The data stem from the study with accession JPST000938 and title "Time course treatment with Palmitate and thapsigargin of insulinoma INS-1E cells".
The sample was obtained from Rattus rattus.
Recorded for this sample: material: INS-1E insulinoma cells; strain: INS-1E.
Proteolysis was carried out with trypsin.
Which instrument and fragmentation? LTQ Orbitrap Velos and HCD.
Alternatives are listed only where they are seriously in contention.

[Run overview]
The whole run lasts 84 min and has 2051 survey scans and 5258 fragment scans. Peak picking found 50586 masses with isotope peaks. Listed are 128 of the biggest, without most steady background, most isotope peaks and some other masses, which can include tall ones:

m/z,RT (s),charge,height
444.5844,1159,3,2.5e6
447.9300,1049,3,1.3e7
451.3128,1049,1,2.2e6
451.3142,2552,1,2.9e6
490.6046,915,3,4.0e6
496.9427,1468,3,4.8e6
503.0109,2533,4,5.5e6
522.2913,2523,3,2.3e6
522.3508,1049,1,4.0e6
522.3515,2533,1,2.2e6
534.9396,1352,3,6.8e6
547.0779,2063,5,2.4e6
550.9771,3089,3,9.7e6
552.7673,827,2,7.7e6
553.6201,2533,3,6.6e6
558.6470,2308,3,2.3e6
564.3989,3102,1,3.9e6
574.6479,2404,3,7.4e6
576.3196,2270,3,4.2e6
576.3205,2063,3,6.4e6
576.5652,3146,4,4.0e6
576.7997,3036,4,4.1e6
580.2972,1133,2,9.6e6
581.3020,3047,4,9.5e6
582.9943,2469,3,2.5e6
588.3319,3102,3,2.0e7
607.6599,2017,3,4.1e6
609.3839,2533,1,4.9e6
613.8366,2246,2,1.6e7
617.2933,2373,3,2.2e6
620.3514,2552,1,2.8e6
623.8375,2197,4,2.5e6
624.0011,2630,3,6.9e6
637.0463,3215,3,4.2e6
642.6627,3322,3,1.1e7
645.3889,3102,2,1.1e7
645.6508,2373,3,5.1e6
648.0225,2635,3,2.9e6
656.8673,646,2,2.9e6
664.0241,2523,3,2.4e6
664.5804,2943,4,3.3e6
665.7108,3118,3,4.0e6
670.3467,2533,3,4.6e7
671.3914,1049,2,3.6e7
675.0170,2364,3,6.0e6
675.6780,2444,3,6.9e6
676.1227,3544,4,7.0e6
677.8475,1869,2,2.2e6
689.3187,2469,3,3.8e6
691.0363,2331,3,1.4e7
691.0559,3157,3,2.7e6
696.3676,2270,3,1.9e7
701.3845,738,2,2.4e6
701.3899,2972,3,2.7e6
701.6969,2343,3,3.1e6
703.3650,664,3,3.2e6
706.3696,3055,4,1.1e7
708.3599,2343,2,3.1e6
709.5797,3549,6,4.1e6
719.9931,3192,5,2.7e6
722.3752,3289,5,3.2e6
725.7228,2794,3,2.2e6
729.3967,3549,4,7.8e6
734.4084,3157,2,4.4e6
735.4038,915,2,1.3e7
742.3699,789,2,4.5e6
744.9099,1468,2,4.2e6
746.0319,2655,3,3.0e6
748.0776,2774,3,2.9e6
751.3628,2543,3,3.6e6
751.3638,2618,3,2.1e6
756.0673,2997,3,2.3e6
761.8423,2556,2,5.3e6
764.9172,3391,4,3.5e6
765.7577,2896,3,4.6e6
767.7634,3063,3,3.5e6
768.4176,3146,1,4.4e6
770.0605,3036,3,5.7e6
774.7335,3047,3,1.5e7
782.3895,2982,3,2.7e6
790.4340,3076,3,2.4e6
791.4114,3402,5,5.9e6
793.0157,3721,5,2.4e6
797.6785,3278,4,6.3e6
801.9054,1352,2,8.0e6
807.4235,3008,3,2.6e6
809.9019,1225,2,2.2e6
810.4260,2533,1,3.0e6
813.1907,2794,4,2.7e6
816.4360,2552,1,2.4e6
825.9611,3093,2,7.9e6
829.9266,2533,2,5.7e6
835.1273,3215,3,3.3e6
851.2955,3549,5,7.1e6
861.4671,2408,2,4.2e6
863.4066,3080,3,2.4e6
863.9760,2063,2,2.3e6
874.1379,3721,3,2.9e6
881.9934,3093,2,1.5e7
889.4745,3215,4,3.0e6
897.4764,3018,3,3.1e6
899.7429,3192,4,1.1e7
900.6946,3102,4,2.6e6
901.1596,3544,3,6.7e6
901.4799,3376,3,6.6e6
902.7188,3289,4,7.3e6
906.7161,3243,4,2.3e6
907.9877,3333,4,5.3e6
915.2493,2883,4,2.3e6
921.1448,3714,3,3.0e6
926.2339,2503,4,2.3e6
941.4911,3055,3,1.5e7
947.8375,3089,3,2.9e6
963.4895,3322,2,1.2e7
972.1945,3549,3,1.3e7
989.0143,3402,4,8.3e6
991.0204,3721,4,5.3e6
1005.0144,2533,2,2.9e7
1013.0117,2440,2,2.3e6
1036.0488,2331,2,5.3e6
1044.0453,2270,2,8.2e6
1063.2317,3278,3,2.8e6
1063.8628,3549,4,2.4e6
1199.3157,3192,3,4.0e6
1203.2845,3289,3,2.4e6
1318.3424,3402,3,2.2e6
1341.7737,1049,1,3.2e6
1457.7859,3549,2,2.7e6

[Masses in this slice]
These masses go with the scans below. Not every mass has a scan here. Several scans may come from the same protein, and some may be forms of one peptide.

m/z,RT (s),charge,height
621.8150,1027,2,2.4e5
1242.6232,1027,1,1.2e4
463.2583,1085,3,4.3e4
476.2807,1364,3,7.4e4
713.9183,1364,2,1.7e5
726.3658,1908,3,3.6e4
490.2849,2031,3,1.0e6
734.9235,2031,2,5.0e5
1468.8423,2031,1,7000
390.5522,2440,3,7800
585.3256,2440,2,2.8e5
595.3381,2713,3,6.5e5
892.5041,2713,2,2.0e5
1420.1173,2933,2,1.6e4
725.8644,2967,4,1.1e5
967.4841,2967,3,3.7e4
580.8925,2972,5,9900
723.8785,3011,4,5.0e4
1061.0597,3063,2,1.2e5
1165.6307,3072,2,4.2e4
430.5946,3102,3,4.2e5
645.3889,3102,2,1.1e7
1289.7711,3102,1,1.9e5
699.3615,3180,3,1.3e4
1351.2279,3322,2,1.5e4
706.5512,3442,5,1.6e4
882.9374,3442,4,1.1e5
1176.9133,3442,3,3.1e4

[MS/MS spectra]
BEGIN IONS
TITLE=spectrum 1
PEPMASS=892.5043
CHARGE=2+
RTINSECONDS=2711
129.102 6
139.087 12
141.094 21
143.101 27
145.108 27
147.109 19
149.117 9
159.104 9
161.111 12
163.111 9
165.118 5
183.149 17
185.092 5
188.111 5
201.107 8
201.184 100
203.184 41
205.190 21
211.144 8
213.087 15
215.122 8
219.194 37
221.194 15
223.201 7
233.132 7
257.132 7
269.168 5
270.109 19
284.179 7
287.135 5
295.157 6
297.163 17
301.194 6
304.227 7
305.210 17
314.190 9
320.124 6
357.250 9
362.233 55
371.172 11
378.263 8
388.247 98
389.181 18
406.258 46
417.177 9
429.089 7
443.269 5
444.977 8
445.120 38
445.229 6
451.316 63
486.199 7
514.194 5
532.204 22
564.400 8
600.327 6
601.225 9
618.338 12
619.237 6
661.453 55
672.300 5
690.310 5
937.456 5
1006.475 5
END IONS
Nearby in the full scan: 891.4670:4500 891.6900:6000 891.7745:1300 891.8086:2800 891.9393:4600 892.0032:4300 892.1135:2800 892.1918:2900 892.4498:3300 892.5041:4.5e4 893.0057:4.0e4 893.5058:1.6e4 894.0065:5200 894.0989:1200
Candidate sequences:
1. [+304.2054]-TPDGFDSVPLK[+304.2054] - near certain
From: Endosome/lysosome-associated apoptosis and autophagy regulator 1 (Elapor1, B2RYC5, Rattus norvegicus)
Assignments: 305.210 is tag ion, 378.263 is a1, 406.258 is b1, 451.316 is y1, 564.400 is y2, 600.327 is b3-H2O, 618.338 is b3, 661.453 is y3, 937.456 is b6, 1006.475 is b7-H2O

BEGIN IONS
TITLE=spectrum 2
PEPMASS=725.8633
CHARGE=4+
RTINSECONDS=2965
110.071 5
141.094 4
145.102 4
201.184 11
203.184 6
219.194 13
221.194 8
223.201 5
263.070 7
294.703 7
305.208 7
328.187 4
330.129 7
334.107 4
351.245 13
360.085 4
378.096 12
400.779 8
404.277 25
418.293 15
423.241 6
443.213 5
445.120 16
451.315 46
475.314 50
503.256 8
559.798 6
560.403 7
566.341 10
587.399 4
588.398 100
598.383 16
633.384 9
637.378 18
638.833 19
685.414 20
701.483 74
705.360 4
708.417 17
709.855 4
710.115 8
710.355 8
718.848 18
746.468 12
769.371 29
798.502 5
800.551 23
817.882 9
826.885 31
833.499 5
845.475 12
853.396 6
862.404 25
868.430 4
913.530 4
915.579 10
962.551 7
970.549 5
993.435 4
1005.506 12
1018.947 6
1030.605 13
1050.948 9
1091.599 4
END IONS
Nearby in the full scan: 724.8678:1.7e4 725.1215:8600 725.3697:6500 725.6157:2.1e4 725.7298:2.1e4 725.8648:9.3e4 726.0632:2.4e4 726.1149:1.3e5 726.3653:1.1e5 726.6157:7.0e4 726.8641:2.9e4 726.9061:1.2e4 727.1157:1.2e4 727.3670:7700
Candidate sequences:
1. [+304.2054]-VAILVDDM[+15.9949]ADTC[+57.0215]GTIC[+57.0215]HAADK[+304.2054] - near certain
From: Ribose-phosphate pyrophosphokinase 1 (Prps1, P60892, Rattus norvegicus) (or a close relative)
Assignments: 110.071 is immonium H, 263.070 is int. DM[+15.9949], 305.208 is tag ion, 328.187 is int. LVD, 330.129 is int. VDD, 334.107 is int. DM[+15.9949]A, 378.096 is int. DDM[+15.9949], 404.277 is b1, 423.241 is y5²⁺, 443.213 is int. LVDD, 451.315 is y1, 475.314 is b2, 503.256 is y6²⁺, 559.798 is y7²⁺, 560.403 is a3, 566.341 is y2, 588.398 is b3, 637.378 is y3, 638.833 is y9²⁺, 701.483 is b4, 708.417 is y4, 709.855 is precursor-CH4SO⁴⁺, 710.115 is precursor-CH4SO⁴⁺ iso1, 710.355 is precursor-CH4SO⁴⁺ iso2, 718.848 is y10²⁺, 769.371 is y11²⁺, 800.551 is b5, 817.882 is y12-H2O²⁺, 826.885 is y12²⁺, 845.475 is y5, 853.396 is y13-H2O²⁺, 862.404 is y13²⁺, 915.579 is b6, 993.435 is y15²⁺, 1005.506 is y6, 1018.947 is y16-CH4SO²⁺, 1030.605 is b7, 1050.948 is y16²⁺

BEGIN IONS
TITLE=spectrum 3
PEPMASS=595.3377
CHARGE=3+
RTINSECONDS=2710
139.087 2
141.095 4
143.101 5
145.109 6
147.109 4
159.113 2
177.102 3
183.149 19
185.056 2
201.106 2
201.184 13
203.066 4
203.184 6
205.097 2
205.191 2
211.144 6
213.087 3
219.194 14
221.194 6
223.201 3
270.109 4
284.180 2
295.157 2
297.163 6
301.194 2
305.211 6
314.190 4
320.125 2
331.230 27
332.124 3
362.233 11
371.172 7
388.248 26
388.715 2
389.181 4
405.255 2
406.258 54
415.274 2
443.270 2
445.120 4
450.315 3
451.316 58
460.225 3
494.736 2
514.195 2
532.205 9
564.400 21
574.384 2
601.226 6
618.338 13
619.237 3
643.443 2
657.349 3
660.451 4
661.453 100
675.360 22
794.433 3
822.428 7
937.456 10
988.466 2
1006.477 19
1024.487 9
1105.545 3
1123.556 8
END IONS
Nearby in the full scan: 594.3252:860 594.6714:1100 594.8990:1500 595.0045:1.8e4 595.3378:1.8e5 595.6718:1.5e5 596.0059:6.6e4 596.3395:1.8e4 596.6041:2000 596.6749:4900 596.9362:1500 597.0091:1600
The same neutral mass as scan 1, in a different charge state and at about the same time. The peaks in common include scan 1's b1, b3, b6, y1, y2 and y3.
Candidate sequences:
1. [+304.2054]-TPDGFDSVPLK[+304.2054] - near certain
From: Endosome/lysosome-associated apoptosis and autophagy regulator 1 (Elapor1, B2RYC5, Rattus norvegicus)
Assignments: 177.102 is int. GF-CO, 183.149 is int. PL-CO, 185.056 is int. DS-H2O, 203.066 is int. DS, 205.097 is int. GF, 211.144 is int. PL, 213.087 is int. PD, 270.109 is int. PDG, 305.211 is tag ion, 320.125 is int. DGF, 331.230 is y3²⁺, 406.258 is b1, 415.274 is y5-H2O²⁺, 451.316 is y1, 532.205 is int. PDGFD, 564.400 is y2, 618.338 is b3, 619.237 is int. PDGFDS, 643.443 is y3-H2O, 657.349 is b4-H2O, 661.453 is y3, 675.360 is b4, 794.433 is a5, 822.428 is b5, 937.456 is b6, 1006.477 is b7-H2O, 1024.487 is b7, 1105.545 is b8-H2O, 1123.556 is b8

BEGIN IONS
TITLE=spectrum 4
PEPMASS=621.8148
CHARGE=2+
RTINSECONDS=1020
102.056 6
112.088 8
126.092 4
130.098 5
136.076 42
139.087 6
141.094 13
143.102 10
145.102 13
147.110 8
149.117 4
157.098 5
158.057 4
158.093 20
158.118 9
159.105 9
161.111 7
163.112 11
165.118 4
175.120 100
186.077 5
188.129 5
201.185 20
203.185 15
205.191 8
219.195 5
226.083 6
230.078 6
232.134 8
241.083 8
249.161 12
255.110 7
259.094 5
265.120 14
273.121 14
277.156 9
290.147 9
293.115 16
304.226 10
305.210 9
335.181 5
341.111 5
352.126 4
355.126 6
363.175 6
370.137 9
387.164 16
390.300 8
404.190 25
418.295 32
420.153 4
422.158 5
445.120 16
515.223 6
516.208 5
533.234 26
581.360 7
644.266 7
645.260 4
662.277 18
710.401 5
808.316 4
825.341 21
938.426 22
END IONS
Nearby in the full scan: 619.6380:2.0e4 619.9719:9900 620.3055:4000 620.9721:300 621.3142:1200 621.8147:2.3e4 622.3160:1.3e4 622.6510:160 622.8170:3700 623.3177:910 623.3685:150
Candidate sequences:
1. [+304.2054]-IYEENDR - near certain
From: Secretogranin-3 (Scg3, P47868, Rattus norvegicus)
Assignments: 102.056 is immonium E, 112.088 is immonium R-NH3, 136.076 is immonium Y, 158.093 is y1-NH3, 175.120 is y1, 230.078 is int. ND, 241.083 is int. EE-H2O, 259.094 is int. EE, 265.120 is int. YE-CO, 273.121 is y2-NH3, 290.147 is y2, 293.115 is int. YE, 305.210 is tag ion, 387.164 is y3-NH3, 390.300 is a1, 404.190 is y3, 418.295 is b1, 422.158 is int. YEE, 515.223 is y4-H2O, 516.208 is y4-NH3, 533.234 is y4, 581.360 is b2, 644.266 is y5-H2O, 645.260 is y5-H2O iso1, 662.277 is y5, 710.401 is b3, 808.316 is y6-NH3, 825.341 is y6

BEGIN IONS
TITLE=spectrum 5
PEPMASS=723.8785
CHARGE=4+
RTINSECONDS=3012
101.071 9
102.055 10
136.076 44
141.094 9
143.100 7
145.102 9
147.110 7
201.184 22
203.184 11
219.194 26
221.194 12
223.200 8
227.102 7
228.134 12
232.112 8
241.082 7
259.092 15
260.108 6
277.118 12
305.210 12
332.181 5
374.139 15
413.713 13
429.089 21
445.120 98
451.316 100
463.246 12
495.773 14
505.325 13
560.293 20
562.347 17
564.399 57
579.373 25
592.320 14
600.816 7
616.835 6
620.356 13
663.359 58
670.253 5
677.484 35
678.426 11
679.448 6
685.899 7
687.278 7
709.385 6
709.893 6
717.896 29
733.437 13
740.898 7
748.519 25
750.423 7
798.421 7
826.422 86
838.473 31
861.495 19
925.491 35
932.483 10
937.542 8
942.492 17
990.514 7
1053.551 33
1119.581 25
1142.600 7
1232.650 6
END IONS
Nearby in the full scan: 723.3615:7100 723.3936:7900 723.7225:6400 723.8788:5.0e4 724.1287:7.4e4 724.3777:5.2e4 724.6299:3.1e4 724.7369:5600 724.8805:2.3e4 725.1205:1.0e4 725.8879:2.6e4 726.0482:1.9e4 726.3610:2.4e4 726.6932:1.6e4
Candidate sequences:
1. [+304.2054]-TGEAYVQFEEPEM[+15.9949]ANQALLK[+304.2054] - near certain
From: G-rich sequence factor 1 (Grsf1, A0A8I6G4I5, Rattus norvegicus)
Assignments: 101.071 is immonium Q, 102.055 is immonium E, 136.076 is immonium Y, 227.102 is int. EP, 228.134 is int. VQ, 241.082 is int. EE-H2O, 259.092 is int. EE, 277.118 is int. FE, 305.210 is tag ion, 374.139 is int. PEM[+15.9949], 451.316 is y1, 564.399 is y2, 592.320 is b3, 663.359 is b4, 677.484 is y3, 685.899 is y10-CH4SO²⁺, 687.278 is int. PEM[+15.9949]ANQ, 709.385 is y10-NH3²⁺, 709.893 is y10-NH3²⁺ iso1, 717.896 is y10²⁺, 748.519 is y4, 798.421 is a5, 826.422 is b5, 925.491 is b6, 1053.551 is b7

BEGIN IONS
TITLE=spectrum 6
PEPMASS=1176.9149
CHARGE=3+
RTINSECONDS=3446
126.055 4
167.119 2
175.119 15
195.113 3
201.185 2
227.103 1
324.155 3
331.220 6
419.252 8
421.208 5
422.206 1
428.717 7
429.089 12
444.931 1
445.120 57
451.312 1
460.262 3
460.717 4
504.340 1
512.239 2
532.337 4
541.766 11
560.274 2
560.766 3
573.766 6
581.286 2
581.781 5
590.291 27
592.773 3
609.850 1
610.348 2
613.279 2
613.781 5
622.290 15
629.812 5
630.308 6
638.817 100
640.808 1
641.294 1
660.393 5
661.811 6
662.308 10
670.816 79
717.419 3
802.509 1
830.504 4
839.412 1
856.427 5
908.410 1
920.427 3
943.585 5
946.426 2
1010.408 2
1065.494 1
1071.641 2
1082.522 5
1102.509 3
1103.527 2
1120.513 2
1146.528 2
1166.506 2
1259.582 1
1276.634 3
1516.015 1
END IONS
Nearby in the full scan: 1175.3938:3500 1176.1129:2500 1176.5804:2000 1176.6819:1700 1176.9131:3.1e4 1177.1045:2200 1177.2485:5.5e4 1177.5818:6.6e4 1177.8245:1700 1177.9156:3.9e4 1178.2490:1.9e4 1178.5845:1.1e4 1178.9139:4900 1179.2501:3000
Candidate sequences:
1. [+304.2054]-NLQGLLQM[+15.9949]AITAGSEEPDPPPEPM[+15.9949]SEERR - near certain
From: Hsp70-binding protein 1 (Hspbp1, Q6IMX7, Rattus norvegicus)
Assignments: 175.119 is y1, 324.155 is int. PPE, 331.220 is y2, 419.252 is b1, 421.208 is int. PPPE, 422.206 is int. PPPE iso1, 428.717 is y7-CH4SO²⁺, 460.262 is y3, 460.717 is y7²⁺, 504.340 is a2, 532.337 is b2, 541.766 is y9-CH4SO²⁺, 573.766 is y9²⁺, 590.291 is y10-CH4SO²⁺, 613.279 is y10-H2O²⁺, 613.781 is y10-NH3²⁺, 622.290 is y10²⁺, 638.817 is y11-CH4SO²⁺, 660.393 is b3, 661.811 is y11-H2O²⁺, 662.308 is y11-NH3²⁺, 670.816 is y11²⁺, 717.419 is b4, 802.509 is a5, 830.504 is b5, 856.427 is y7-CH4SO, 920.427 is y7, 943.585 is b6, 1071.641 is b7, 1082.522 is y9-CH4SO, 1120.513 is y20²⁺, 1146.528 is y9, 1276.634 is y11-CH4SO

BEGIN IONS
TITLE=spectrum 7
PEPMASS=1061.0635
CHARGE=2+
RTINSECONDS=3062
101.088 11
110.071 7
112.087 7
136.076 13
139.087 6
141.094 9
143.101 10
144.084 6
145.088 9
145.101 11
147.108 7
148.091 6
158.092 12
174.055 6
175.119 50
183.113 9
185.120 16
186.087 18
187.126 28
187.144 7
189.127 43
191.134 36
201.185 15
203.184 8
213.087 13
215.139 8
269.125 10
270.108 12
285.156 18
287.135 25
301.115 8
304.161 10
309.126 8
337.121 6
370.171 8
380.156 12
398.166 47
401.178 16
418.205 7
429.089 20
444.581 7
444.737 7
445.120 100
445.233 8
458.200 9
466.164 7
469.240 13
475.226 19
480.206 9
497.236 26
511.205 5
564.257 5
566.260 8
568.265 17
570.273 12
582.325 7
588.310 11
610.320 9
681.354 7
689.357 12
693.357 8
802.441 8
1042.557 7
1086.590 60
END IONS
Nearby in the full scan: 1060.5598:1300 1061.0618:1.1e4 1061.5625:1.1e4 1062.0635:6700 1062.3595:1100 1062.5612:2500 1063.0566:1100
Candidate sequences: no peptide assigned

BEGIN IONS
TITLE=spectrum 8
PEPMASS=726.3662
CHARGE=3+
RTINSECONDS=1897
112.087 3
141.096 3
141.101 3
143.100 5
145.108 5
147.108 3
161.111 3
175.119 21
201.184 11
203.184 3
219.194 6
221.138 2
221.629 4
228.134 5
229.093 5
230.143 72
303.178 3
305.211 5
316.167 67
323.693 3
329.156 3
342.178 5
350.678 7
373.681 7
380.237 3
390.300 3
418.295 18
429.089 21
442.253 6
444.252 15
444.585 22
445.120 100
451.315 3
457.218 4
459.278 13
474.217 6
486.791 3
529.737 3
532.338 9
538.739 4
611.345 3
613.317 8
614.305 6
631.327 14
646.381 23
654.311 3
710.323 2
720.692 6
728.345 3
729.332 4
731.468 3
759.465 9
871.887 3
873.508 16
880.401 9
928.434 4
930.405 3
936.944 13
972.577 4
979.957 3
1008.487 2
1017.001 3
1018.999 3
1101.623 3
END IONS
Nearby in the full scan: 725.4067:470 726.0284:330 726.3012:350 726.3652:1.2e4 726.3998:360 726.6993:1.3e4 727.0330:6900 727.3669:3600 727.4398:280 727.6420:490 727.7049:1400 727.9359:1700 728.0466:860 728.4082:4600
Candidate sequences: no confident match

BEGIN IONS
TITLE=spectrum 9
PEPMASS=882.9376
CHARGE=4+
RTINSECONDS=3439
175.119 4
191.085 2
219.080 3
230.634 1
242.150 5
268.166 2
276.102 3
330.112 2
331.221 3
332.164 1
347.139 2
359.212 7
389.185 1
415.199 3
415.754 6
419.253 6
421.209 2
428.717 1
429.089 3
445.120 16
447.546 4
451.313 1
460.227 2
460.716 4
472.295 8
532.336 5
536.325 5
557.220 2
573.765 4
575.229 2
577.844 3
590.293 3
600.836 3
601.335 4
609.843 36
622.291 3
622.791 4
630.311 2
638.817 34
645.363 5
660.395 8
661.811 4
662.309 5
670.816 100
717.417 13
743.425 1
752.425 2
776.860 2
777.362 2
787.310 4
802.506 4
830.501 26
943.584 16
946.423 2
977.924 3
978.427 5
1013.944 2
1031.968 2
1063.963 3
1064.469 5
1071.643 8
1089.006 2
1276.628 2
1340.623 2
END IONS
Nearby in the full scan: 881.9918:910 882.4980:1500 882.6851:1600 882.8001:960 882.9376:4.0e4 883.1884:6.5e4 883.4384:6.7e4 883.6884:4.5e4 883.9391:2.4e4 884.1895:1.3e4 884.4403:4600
Same neutral mass as scan 6, at another charge and at about the same time. Shared peaks include that scan's b6, b7, y1, y2, y7²⁺, y9²⁺, y10²⁺ and y11²⁺.
Candidate sequences:
1. [+304.2054]-NLQGLLQM[+15.9949]AITAGSEEPDPPPEPM[+15.9949]SEERR - near certain
From: Hsp70-binding protein 1 (Hspbp1, Q6IMX7, Rattus norvegicus)
Assignments: 175.119 is y1, 191.085 is int. M[+15.9949]A-CO, 219.080 is int. M[+15.9949]A, 230.634 is y3²⁺, 242.150 is int. LQ, 276.102 is int. QM[+15.9949], 331.221 is y2, 332.164 is int. M[+15.9949]AI, 347.139 is int. QM[+15.9949]A, 389.185 is int. LQM[+15.9949], 415.199 is y10³⁺, 419.253 is b1, 421.209 is int. PPPE, 428.717 is y7-CH4SO²⁺, 447.546 is y11³⁺, 460.227 is int. LQM[+15.9949]A, 460.716 is y7²⁺, 532.336 is b2, 573.765 is y9²⁺, 590.293 is y10-CH4SO²⁺, 622.291 is y10²⁺, 622.791 is y10²⁺ iso1, 638.817 is y11-CH4SO²⁺, 660.395 is b3, 661.811 is y11-H2O²⁺, 662.309 is y11-NH3²⁺, 670.816 is y11²⁺, 717.417 is b4, 776.860 is y13²⁺, 777.362 is y13²⁺ iso1, 802.506 is a5, 830.501 is b5, 943.584 is b6, 977.924 is y17²⁺, 978.427 is y17²⁺ iso1, 1031.968 is y19-CH4SO²⁺, 1063.963 is y19²⁺, 1064.469 is y19²⁺ iso1, 1071.643 is b7, 1276.628 is y11-CH4SO, 1340.623 is y11

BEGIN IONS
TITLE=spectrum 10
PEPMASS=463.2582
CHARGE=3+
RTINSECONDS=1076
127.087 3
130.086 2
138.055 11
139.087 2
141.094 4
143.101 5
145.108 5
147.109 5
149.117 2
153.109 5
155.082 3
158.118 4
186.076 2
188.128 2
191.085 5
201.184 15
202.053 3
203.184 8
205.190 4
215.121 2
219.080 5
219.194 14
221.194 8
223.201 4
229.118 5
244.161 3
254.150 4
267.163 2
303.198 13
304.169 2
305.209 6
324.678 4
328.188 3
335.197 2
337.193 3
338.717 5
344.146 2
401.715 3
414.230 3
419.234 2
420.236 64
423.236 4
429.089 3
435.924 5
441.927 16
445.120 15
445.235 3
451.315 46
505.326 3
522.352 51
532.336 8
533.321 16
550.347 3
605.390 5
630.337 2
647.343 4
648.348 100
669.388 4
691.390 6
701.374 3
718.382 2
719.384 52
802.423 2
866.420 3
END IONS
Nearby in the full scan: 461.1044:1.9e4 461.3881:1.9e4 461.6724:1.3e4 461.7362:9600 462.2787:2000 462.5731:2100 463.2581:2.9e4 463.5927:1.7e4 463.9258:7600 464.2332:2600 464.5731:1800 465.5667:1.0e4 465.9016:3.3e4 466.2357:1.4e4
Candidate sequences:
1. [+304.2054]-DLDAM[+15.9949]AK[+304.2054] - near certain
From: Surfeit locus protein 1 (Surf4, A0A8L2UMZ7, Rattus norvegicus)
Assignments: 191.085 is int. AM[+15.9949]-CO, 219.080 is int. AM[+15.9949], 229.118 is int. LD, 303.198 is y3-CH4SO²⁺, 305.209 is tag ion, 335.197 is y3²⁺, 420.236 is b1, 441.927 is precursor-CH4SO³⁺, 451.315 is y1, 505.326 is a2, 522.352 is y2, 533.321 is b2, 605.390 is y3-CH4SO, 630.337 is b3-H2O, 648.348 is b3, 669.388 is y3, 691.390 is a4, 701.374 is b4-H2O, 719.384 is b4, 802.423 is b5-CH4SO, 866.420 is b5

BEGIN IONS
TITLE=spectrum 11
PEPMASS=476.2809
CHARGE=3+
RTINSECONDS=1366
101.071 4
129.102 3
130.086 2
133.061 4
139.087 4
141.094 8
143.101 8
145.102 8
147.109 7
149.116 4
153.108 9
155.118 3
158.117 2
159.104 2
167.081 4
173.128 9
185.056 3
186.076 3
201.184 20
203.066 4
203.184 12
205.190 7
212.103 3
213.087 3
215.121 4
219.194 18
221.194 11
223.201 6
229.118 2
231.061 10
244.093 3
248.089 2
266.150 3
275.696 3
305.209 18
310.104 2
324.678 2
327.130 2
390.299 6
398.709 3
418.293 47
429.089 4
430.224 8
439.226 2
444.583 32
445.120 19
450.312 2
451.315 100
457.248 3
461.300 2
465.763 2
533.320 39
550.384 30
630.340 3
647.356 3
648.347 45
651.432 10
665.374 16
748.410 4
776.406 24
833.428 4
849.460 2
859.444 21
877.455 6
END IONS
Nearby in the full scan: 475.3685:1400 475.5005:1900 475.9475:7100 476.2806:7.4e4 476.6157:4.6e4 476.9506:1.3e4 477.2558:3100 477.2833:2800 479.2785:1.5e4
Candidate sequences:
1. [+304.2054]-IDDQTVK[+304.2054] - near certain
From: Ubiquitin carboxyl-terminal hydrolase 10 (Usp10, Q3KR59, Rattus norvegicus)
Assignments: 101.071 is immonium Q, 203.066 is int. DD-CO, 231.061 is int. DD, 244.093 is int. DQ, 275.696 is y2²⁺, 305.209 is tag ion, 390.299 is a1, 418.293 is b1, 451.315 is y1, 533.320 is b2, 550.384 is y2, 630.340 is b3-H2O, 648.347 is b3, 651.432 is y3, 748.410 is a4, 776.406 is b4, 849.460 is a5, 859.444 is b5-H2O, 877.455 is b5

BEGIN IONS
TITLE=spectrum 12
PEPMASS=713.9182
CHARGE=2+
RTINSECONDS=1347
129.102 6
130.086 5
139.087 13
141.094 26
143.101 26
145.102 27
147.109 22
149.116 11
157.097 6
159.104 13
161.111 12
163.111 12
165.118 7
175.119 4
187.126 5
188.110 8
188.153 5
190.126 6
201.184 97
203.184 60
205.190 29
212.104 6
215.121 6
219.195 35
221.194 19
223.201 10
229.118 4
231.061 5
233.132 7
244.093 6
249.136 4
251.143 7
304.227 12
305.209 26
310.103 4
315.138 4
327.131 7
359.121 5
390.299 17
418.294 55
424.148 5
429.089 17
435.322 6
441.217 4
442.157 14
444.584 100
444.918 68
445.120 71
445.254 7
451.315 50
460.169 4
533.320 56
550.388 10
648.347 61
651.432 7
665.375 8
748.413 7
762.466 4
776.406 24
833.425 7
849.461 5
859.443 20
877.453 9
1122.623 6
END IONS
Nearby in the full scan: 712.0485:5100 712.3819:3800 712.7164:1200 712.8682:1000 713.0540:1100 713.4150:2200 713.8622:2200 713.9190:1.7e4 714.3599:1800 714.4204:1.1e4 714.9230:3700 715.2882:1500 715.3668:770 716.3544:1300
Same neutral mass as scan 11, at another charge and at about the same time. Shared peaks include scan 11's b1, b2, b3, b4, b5, y1, y2 and y3.
Candidate sequences:
1. [+304.2054]-IDDQTVK[+304.2054] - near certain
From: Ubiquitin carboxyl-terminal hydrolase 10 (Usp10, Q3KR59, Rattus norvegicus)
Assignments: 305.209 is tag ion, 359.121 is int. DDQ, 390.299 is a1, 418.294 is b1, 451.315 is y1, 460.169 is int. DDQT, 533.320 is b2, 550.388 is y2, 648.347 is b3, 651.432 is y3, 748.413 is a4, 762.466 is y4-NH3, 776.406 is b4, 849.461 is a5, 859.443 is b5-H2O, 877.453 is b5

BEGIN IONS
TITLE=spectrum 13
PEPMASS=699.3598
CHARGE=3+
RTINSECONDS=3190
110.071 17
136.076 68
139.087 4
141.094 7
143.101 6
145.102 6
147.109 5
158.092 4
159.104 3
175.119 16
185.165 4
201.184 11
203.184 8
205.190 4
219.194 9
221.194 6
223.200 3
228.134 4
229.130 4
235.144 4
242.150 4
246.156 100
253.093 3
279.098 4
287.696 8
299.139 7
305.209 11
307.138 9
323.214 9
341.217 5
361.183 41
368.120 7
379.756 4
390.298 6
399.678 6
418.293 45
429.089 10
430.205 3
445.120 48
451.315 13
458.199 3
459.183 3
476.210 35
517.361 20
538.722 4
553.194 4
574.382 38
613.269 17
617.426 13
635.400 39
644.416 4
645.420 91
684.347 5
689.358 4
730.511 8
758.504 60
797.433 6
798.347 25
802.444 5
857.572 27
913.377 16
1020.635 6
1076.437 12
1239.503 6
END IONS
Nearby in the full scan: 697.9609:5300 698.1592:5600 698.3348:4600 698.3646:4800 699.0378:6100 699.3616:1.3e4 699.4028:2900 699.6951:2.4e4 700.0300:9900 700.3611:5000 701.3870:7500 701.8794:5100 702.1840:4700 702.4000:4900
Candidate sequences:
1. [+304.2054]-LVGAIVYYDGQHN[+0.9840]DAR - near certain
From: Glycerol-3-phosphate dehydrogenase, mitochondrial (Gpd2, P35571, Rattus norvegicus)
Assignments: 110.071 is immonium H, 136.076 is immonium Y, 158.092 is y1-NH3, 175.119 is y1, 228.134 is int. VGA, 229.130 is y2-NH3, 242.150 is int. GAI, 246.156 is y2, 253.093 is int. HN[+0.9840], 279.098 is int. YD, 305.209 is tag ion, 307.138 is y5²⁺, 341.217 is int. VGAI, 361.183 is y3, 368.120 is int. HN[+0.9840]D, 390.298 is a1, 399.678 is y7²⁺, 418.293 is b1, 458.199 is y4-H2O, 459.183 is y4-NH3, 476.210 is y4, 517.361 is b2, 538.722 is y9²⁺, 574.382 is b3, 613.269 is y5, 617.426 is a4, 645.420 is b4, 730.511 is a5, 758.504 is b5, 798.347 is y7, 857.572 is b6, 913.377 is y8, 1020.635 is b7, 1076.437 is y9, 1239.503 is y10

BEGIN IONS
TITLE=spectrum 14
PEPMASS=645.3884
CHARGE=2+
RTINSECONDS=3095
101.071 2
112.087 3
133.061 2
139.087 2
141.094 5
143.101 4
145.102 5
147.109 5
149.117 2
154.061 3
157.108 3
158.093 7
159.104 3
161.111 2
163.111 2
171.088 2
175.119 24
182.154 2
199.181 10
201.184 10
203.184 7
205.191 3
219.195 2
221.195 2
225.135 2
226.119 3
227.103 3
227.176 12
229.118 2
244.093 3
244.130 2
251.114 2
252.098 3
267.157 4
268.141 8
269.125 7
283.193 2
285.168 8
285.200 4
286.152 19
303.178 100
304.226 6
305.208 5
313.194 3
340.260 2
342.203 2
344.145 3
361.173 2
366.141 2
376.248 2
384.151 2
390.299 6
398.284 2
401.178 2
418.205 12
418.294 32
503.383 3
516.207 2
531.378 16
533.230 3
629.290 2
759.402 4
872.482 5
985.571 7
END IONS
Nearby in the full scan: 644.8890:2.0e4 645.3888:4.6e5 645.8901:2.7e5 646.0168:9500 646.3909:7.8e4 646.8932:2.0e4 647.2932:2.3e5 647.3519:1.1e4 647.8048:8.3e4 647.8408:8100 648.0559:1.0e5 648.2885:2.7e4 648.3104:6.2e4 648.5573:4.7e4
Candidate sequences:
1. [+304.2054]-LLILDDQR - near certain
From: Glucosylceramidase (Gba1, B2RYC9, Rattus norvegicus)
Assignments: 101.071 is immonium Q, 112.087 is immonium R-NH3, 157.108 is y1-H2O, 158.093 is y1-NH3, 175.119 is y1, 199.181 is int. LI-CO, 227.176 is int. LI, 229.118 is int. LD, 244.093 is int. DQ, 285.168 is y2-H2O, 286.152 is y2-NH3, 303.178 is y2, 305.208 is tag ion, 340.260 is int. LIL, 342.203 is int. ILD, 344.145 is int. LDD, 390.299 is a1, 401.178 is y3-NH3, 418.205 is y3, 418.294 is b1, 503.383 is a2, 516.207 is y4-NH3, 531.378 is b2, 533.230 is y4, 629.290 is y5-NH3, 759.402 is y6, 872.482 is y7

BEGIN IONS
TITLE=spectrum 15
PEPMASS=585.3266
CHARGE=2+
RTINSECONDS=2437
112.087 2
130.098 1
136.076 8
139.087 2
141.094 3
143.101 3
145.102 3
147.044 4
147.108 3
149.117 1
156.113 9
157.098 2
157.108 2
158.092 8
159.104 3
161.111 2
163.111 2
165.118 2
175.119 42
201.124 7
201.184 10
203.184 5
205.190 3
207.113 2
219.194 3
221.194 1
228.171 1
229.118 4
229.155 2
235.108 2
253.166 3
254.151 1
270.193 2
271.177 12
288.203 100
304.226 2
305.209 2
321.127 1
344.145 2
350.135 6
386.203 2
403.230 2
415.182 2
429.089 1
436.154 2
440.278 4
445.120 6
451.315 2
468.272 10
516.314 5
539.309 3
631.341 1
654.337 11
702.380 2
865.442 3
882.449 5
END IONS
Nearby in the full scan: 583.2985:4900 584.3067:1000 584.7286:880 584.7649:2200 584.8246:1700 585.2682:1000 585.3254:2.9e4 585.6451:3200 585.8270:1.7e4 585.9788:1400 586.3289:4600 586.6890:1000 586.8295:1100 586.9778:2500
Candidate sequences:
1. [+304.2054]-YADIDIR - near certain
From: Kinase D-interacting substrate of 220 kDa (Kidins220, Q9EQG6, Rattus norvegicus)
Assignments: 112.087 is immonium R-NH3, 136.076 is immonium Y, 157.108 is y1-H2O, 158.092 is y1-NH3, 175.119 is y1, 201.124 is int. DI-CO, 229.118 is int. DI, 270.193 is y2-H2O, 271.177 is y2-NH3, 288.203 is y2, 305.209 is tag ion, 344.145 is int. DID, 386.203 is y3-NH3, 403.230 is y3, 415.182 is int. ADID, 440.278 is a1, 468.272 is b1, 516.314 is y4, 539.309 is b2, 631.341 is y5, 654.337 is b3, 702.380 is y6, 882.449 is b5

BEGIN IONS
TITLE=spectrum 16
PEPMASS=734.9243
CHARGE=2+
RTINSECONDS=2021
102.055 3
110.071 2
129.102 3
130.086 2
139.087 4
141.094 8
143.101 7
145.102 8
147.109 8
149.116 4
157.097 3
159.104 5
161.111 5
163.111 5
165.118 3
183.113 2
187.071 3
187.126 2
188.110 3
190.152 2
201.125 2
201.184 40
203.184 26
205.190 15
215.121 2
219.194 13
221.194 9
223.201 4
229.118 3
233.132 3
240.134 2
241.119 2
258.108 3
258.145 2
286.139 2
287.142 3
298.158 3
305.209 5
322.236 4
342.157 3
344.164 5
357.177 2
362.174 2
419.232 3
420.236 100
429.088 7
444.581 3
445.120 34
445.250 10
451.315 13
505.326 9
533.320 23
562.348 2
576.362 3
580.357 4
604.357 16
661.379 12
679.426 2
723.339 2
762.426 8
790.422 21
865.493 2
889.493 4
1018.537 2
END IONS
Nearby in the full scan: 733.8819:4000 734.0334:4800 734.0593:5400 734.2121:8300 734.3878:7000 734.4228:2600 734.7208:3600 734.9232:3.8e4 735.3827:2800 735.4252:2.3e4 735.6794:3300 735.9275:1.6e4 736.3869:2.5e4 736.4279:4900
Candidate sequences:
1. [+304.2054]-DLAGEVEK[+304.2054] - near certain
From: AP-1 complex subunit gamma (Ap1g1, A0A8I5Y697, Rattus norvegicus)
Assignments: 102.055 is immonium E, 187.071 is int. GE, 201.125 is int. EV-CO, 229.118 is int. EV, 258.108 is int. AGE, 286.139 is int. GEV, 305.209 is tag ion, 357.177 is int. AGEV, 420.236 is b1, 451.315 is y1, 505.326 is a2, 533.320 is b2, 562.348 is y2-H2O, 576.362 is a3, 580.357 is y2, 604.357 is b3, 661.379 is b4, 679.426 is y3, 762.426 is a5, 790.422 is b5, 865.493 is y5, 889.493 is b6, 1018.537 is b7

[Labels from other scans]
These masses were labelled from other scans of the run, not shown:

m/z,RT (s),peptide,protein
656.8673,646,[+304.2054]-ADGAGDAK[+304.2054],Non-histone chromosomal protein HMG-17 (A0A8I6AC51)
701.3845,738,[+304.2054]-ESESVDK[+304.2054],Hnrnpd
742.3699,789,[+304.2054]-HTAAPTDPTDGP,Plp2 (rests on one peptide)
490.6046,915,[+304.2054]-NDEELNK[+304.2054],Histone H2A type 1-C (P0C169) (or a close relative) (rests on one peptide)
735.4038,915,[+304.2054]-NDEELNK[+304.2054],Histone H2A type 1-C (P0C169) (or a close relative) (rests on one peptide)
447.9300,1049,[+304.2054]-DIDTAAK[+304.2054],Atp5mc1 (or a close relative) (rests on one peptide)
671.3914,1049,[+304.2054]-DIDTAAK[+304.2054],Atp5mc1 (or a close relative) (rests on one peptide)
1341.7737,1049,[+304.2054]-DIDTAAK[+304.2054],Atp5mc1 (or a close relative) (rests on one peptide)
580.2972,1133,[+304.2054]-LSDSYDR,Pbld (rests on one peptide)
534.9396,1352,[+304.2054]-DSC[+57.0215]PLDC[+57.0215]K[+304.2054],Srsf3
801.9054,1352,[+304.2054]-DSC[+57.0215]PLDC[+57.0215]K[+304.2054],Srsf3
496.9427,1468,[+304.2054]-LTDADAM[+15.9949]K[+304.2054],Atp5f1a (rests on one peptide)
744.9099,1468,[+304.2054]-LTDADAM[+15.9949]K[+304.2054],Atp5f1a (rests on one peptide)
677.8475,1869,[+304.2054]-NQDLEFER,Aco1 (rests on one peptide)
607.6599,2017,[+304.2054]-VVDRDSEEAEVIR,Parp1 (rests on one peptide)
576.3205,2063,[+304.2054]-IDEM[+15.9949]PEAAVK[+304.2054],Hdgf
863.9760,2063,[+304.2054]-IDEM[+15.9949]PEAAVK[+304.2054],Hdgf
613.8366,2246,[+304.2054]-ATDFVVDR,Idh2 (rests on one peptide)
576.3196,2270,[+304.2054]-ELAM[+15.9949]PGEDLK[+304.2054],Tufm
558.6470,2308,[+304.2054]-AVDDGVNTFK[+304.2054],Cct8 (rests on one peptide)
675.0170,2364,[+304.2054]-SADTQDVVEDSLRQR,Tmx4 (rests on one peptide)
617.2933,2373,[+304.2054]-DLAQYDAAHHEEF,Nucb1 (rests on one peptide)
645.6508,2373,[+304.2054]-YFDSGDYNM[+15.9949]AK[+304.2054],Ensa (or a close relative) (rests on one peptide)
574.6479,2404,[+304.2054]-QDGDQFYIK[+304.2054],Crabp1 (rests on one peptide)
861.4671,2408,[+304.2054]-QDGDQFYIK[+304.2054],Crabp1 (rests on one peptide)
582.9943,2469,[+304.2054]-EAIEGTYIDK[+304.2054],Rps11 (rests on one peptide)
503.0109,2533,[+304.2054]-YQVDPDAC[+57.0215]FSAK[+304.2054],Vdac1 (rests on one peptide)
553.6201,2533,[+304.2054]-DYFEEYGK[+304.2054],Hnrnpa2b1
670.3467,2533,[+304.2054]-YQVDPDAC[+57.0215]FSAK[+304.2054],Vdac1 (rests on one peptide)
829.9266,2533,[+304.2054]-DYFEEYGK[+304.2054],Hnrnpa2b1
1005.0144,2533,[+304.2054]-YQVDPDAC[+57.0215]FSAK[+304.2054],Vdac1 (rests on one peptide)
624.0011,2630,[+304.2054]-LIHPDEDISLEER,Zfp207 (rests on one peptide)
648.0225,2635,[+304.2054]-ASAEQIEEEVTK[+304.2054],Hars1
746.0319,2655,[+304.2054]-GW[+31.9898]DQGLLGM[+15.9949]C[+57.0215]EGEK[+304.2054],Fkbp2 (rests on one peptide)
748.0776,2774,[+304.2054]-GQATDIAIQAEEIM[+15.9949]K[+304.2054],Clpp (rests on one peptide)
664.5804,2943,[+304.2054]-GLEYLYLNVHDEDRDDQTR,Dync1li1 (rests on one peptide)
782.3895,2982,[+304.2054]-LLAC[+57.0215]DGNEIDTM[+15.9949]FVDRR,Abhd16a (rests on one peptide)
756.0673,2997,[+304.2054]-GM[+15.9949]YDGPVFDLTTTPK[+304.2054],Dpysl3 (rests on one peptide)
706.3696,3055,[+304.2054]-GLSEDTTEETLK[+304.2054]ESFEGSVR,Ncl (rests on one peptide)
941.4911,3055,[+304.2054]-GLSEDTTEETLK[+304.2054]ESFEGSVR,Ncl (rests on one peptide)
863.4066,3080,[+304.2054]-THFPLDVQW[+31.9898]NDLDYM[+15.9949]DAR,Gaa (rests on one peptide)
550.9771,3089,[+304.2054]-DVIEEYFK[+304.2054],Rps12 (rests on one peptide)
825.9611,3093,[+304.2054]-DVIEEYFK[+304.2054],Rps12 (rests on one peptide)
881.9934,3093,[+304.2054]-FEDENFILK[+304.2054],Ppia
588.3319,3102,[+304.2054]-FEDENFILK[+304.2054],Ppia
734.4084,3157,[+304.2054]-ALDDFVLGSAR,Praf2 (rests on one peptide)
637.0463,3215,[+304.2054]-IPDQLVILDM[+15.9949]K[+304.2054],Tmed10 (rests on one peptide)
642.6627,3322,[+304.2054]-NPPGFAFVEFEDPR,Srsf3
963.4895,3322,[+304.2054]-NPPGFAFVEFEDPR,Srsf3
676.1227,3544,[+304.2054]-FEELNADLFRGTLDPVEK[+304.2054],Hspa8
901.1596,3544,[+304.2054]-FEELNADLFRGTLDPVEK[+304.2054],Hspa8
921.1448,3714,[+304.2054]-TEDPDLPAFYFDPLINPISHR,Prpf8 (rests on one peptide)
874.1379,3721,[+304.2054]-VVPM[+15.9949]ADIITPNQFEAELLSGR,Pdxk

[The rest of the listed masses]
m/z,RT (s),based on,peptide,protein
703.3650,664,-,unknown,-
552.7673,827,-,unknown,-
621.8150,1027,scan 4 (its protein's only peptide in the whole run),[+304.2054]-IYEENDR,Scg3 (rests on one peptide)
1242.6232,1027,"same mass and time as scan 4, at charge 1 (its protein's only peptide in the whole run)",[+304.2054]-IYEENDR,Scg3 (rests on one peptide)
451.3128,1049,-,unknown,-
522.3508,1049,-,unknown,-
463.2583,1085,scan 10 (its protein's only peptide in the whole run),[+304.2054]-DLDAM[+15.9949]AK[+304.2054],Surf4 (rests on one peptide)
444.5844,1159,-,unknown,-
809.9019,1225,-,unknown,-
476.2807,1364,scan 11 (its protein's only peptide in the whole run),[+304.2054]-IDDQTVK[+304.2054],Usp10 (rests on one peptide)
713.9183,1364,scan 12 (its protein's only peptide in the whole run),[+304.2054]-IDDQTVK[+304.2054],Usp10 (rests on one peptide)
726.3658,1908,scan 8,unknown,-
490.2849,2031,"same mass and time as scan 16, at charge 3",[+304.2054]-DLAGEVEK[+304.2054],Ap1g1
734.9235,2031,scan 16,[+304.2054]-DLAGEVEK[+304.2054],Ap1g1
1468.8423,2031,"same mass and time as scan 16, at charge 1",[+304.2054]-DLAGEVEK[+304.2054],Ap1g1
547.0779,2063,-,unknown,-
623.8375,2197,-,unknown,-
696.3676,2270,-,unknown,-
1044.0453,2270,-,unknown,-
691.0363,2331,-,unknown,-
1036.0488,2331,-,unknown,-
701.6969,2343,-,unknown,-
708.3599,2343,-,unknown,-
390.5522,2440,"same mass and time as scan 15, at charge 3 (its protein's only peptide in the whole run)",[+304.2054]-YADIDIR,Kidins220 (rests on one peptide)
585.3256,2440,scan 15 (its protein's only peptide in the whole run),[+304.2054]-YADIDIR,Kidins220 (rests on one peptide)
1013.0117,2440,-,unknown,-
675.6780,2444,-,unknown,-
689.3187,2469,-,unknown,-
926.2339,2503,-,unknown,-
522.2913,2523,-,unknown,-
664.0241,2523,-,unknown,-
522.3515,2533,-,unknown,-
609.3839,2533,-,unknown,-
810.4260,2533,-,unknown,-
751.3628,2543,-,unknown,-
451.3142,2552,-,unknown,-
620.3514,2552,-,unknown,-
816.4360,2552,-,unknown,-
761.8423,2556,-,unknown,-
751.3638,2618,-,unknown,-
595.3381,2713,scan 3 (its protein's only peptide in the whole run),[+304.2054]-TPDGFDSVPLK[+304.2054],Elapor1 (rests on one peptide)
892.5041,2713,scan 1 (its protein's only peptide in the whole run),[+304.2054]-TPDGFDSVPLK[+304.2054],Elapor1 (rests on one peptide)
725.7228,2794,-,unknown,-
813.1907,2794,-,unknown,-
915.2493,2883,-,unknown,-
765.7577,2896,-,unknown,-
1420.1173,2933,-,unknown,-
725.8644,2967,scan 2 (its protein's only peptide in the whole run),[+304.2054]-VAILVDDM[+15.9949]ADTC[+57.0215]GTIC[+57.0215]HAADK[+304.2054],Prps1 (or a close relative) (rests on one peptide)
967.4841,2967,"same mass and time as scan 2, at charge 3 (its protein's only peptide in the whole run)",[+304.2054]-VAILVDDM[+15.9949]ADTC[+57.0215]GTIC[+57.0215]HAADK[+304.2054],Prps1 (or a close relative) (rests on one peptide)
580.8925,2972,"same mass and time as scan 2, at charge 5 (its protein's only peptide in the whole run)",[+304.2054]-VAILVDDM[+15.9949]ADTC[+57.0215]GTIC[+57.0215]HAADK[+304.2054],Prps1 (or a close relative) (rests on one peptide)
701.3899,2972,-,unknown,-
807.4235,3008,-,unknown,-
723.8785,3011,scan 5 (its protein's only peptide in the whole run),[+304.2054]-TGEAYVQFEEPEM[+15.9949]ANQALLK[+304.2054],Grsf1 (rests on one peptide)
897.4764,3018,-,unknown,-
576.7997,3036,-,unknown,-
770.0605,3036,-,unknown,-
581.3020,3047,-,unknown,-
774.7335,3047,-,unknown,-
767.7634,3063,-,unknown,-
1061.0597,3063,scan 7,unknown,-
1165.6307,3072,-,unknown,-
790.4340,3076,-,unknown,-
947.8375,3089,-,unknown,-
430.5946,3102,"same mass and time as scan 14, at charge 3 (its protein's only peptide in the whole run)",[+304.2054]-LLILDDQR,Gba1 (rests on one peptide)
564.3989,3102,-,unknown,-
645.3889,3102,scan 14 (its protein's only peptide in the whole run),[+304.2054]-LLILDDQR,Gba1 (rests on one peptide)
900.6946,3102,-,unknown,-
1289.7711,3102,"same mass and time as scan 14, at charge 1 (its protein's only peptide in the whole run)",[+304.2054]-LLILDDQR,Gba1 (rests on one peptide)
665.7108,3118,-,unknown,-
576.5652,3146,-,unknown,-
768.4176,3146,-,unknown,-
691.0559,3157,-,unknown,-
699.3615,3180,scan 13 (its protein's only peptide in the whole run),[+304.2054]-LVGAIVYYDGQHN[+0.9840]DAR,Gpd2 (rests on one peptide)
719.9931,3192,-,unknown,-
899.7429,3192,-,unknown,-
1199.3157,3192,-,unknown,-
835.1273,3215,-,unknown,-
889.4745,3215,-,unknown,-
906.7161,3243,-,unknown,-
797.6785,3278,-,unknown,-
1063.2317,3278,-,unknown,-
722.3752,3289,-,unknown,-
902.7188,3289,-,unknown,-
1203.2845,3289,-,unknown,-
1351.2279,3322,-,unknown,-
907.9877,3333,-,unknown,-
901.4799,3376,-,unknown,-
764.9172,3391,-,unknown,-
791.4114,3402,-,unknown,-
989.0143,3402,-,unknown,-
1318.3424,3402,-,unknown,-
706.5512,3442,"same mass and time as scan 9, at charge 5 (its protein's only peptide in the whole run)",[+304.2054]-NLQGLLQM[+15.9949]AITAGSEEPDPPPEPM[+15.9949]SEERR,Hspbp1 (rests on one peptide)
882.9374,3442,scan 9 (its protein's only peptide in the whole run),[+304.2054]-NLQGLLQM[+15.9949]AITAGSEEPDPPPEPM[+15.9949]SEERR,Hspbp1 (rests on one peptide)
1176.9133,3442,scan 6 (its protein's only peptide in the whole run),[+304.2054]-NLQGLLQM[+15.9949]AITAGSEEPDPPPEPM[+15.9949]SEERR,Hspbp1 (rests on one peptide)
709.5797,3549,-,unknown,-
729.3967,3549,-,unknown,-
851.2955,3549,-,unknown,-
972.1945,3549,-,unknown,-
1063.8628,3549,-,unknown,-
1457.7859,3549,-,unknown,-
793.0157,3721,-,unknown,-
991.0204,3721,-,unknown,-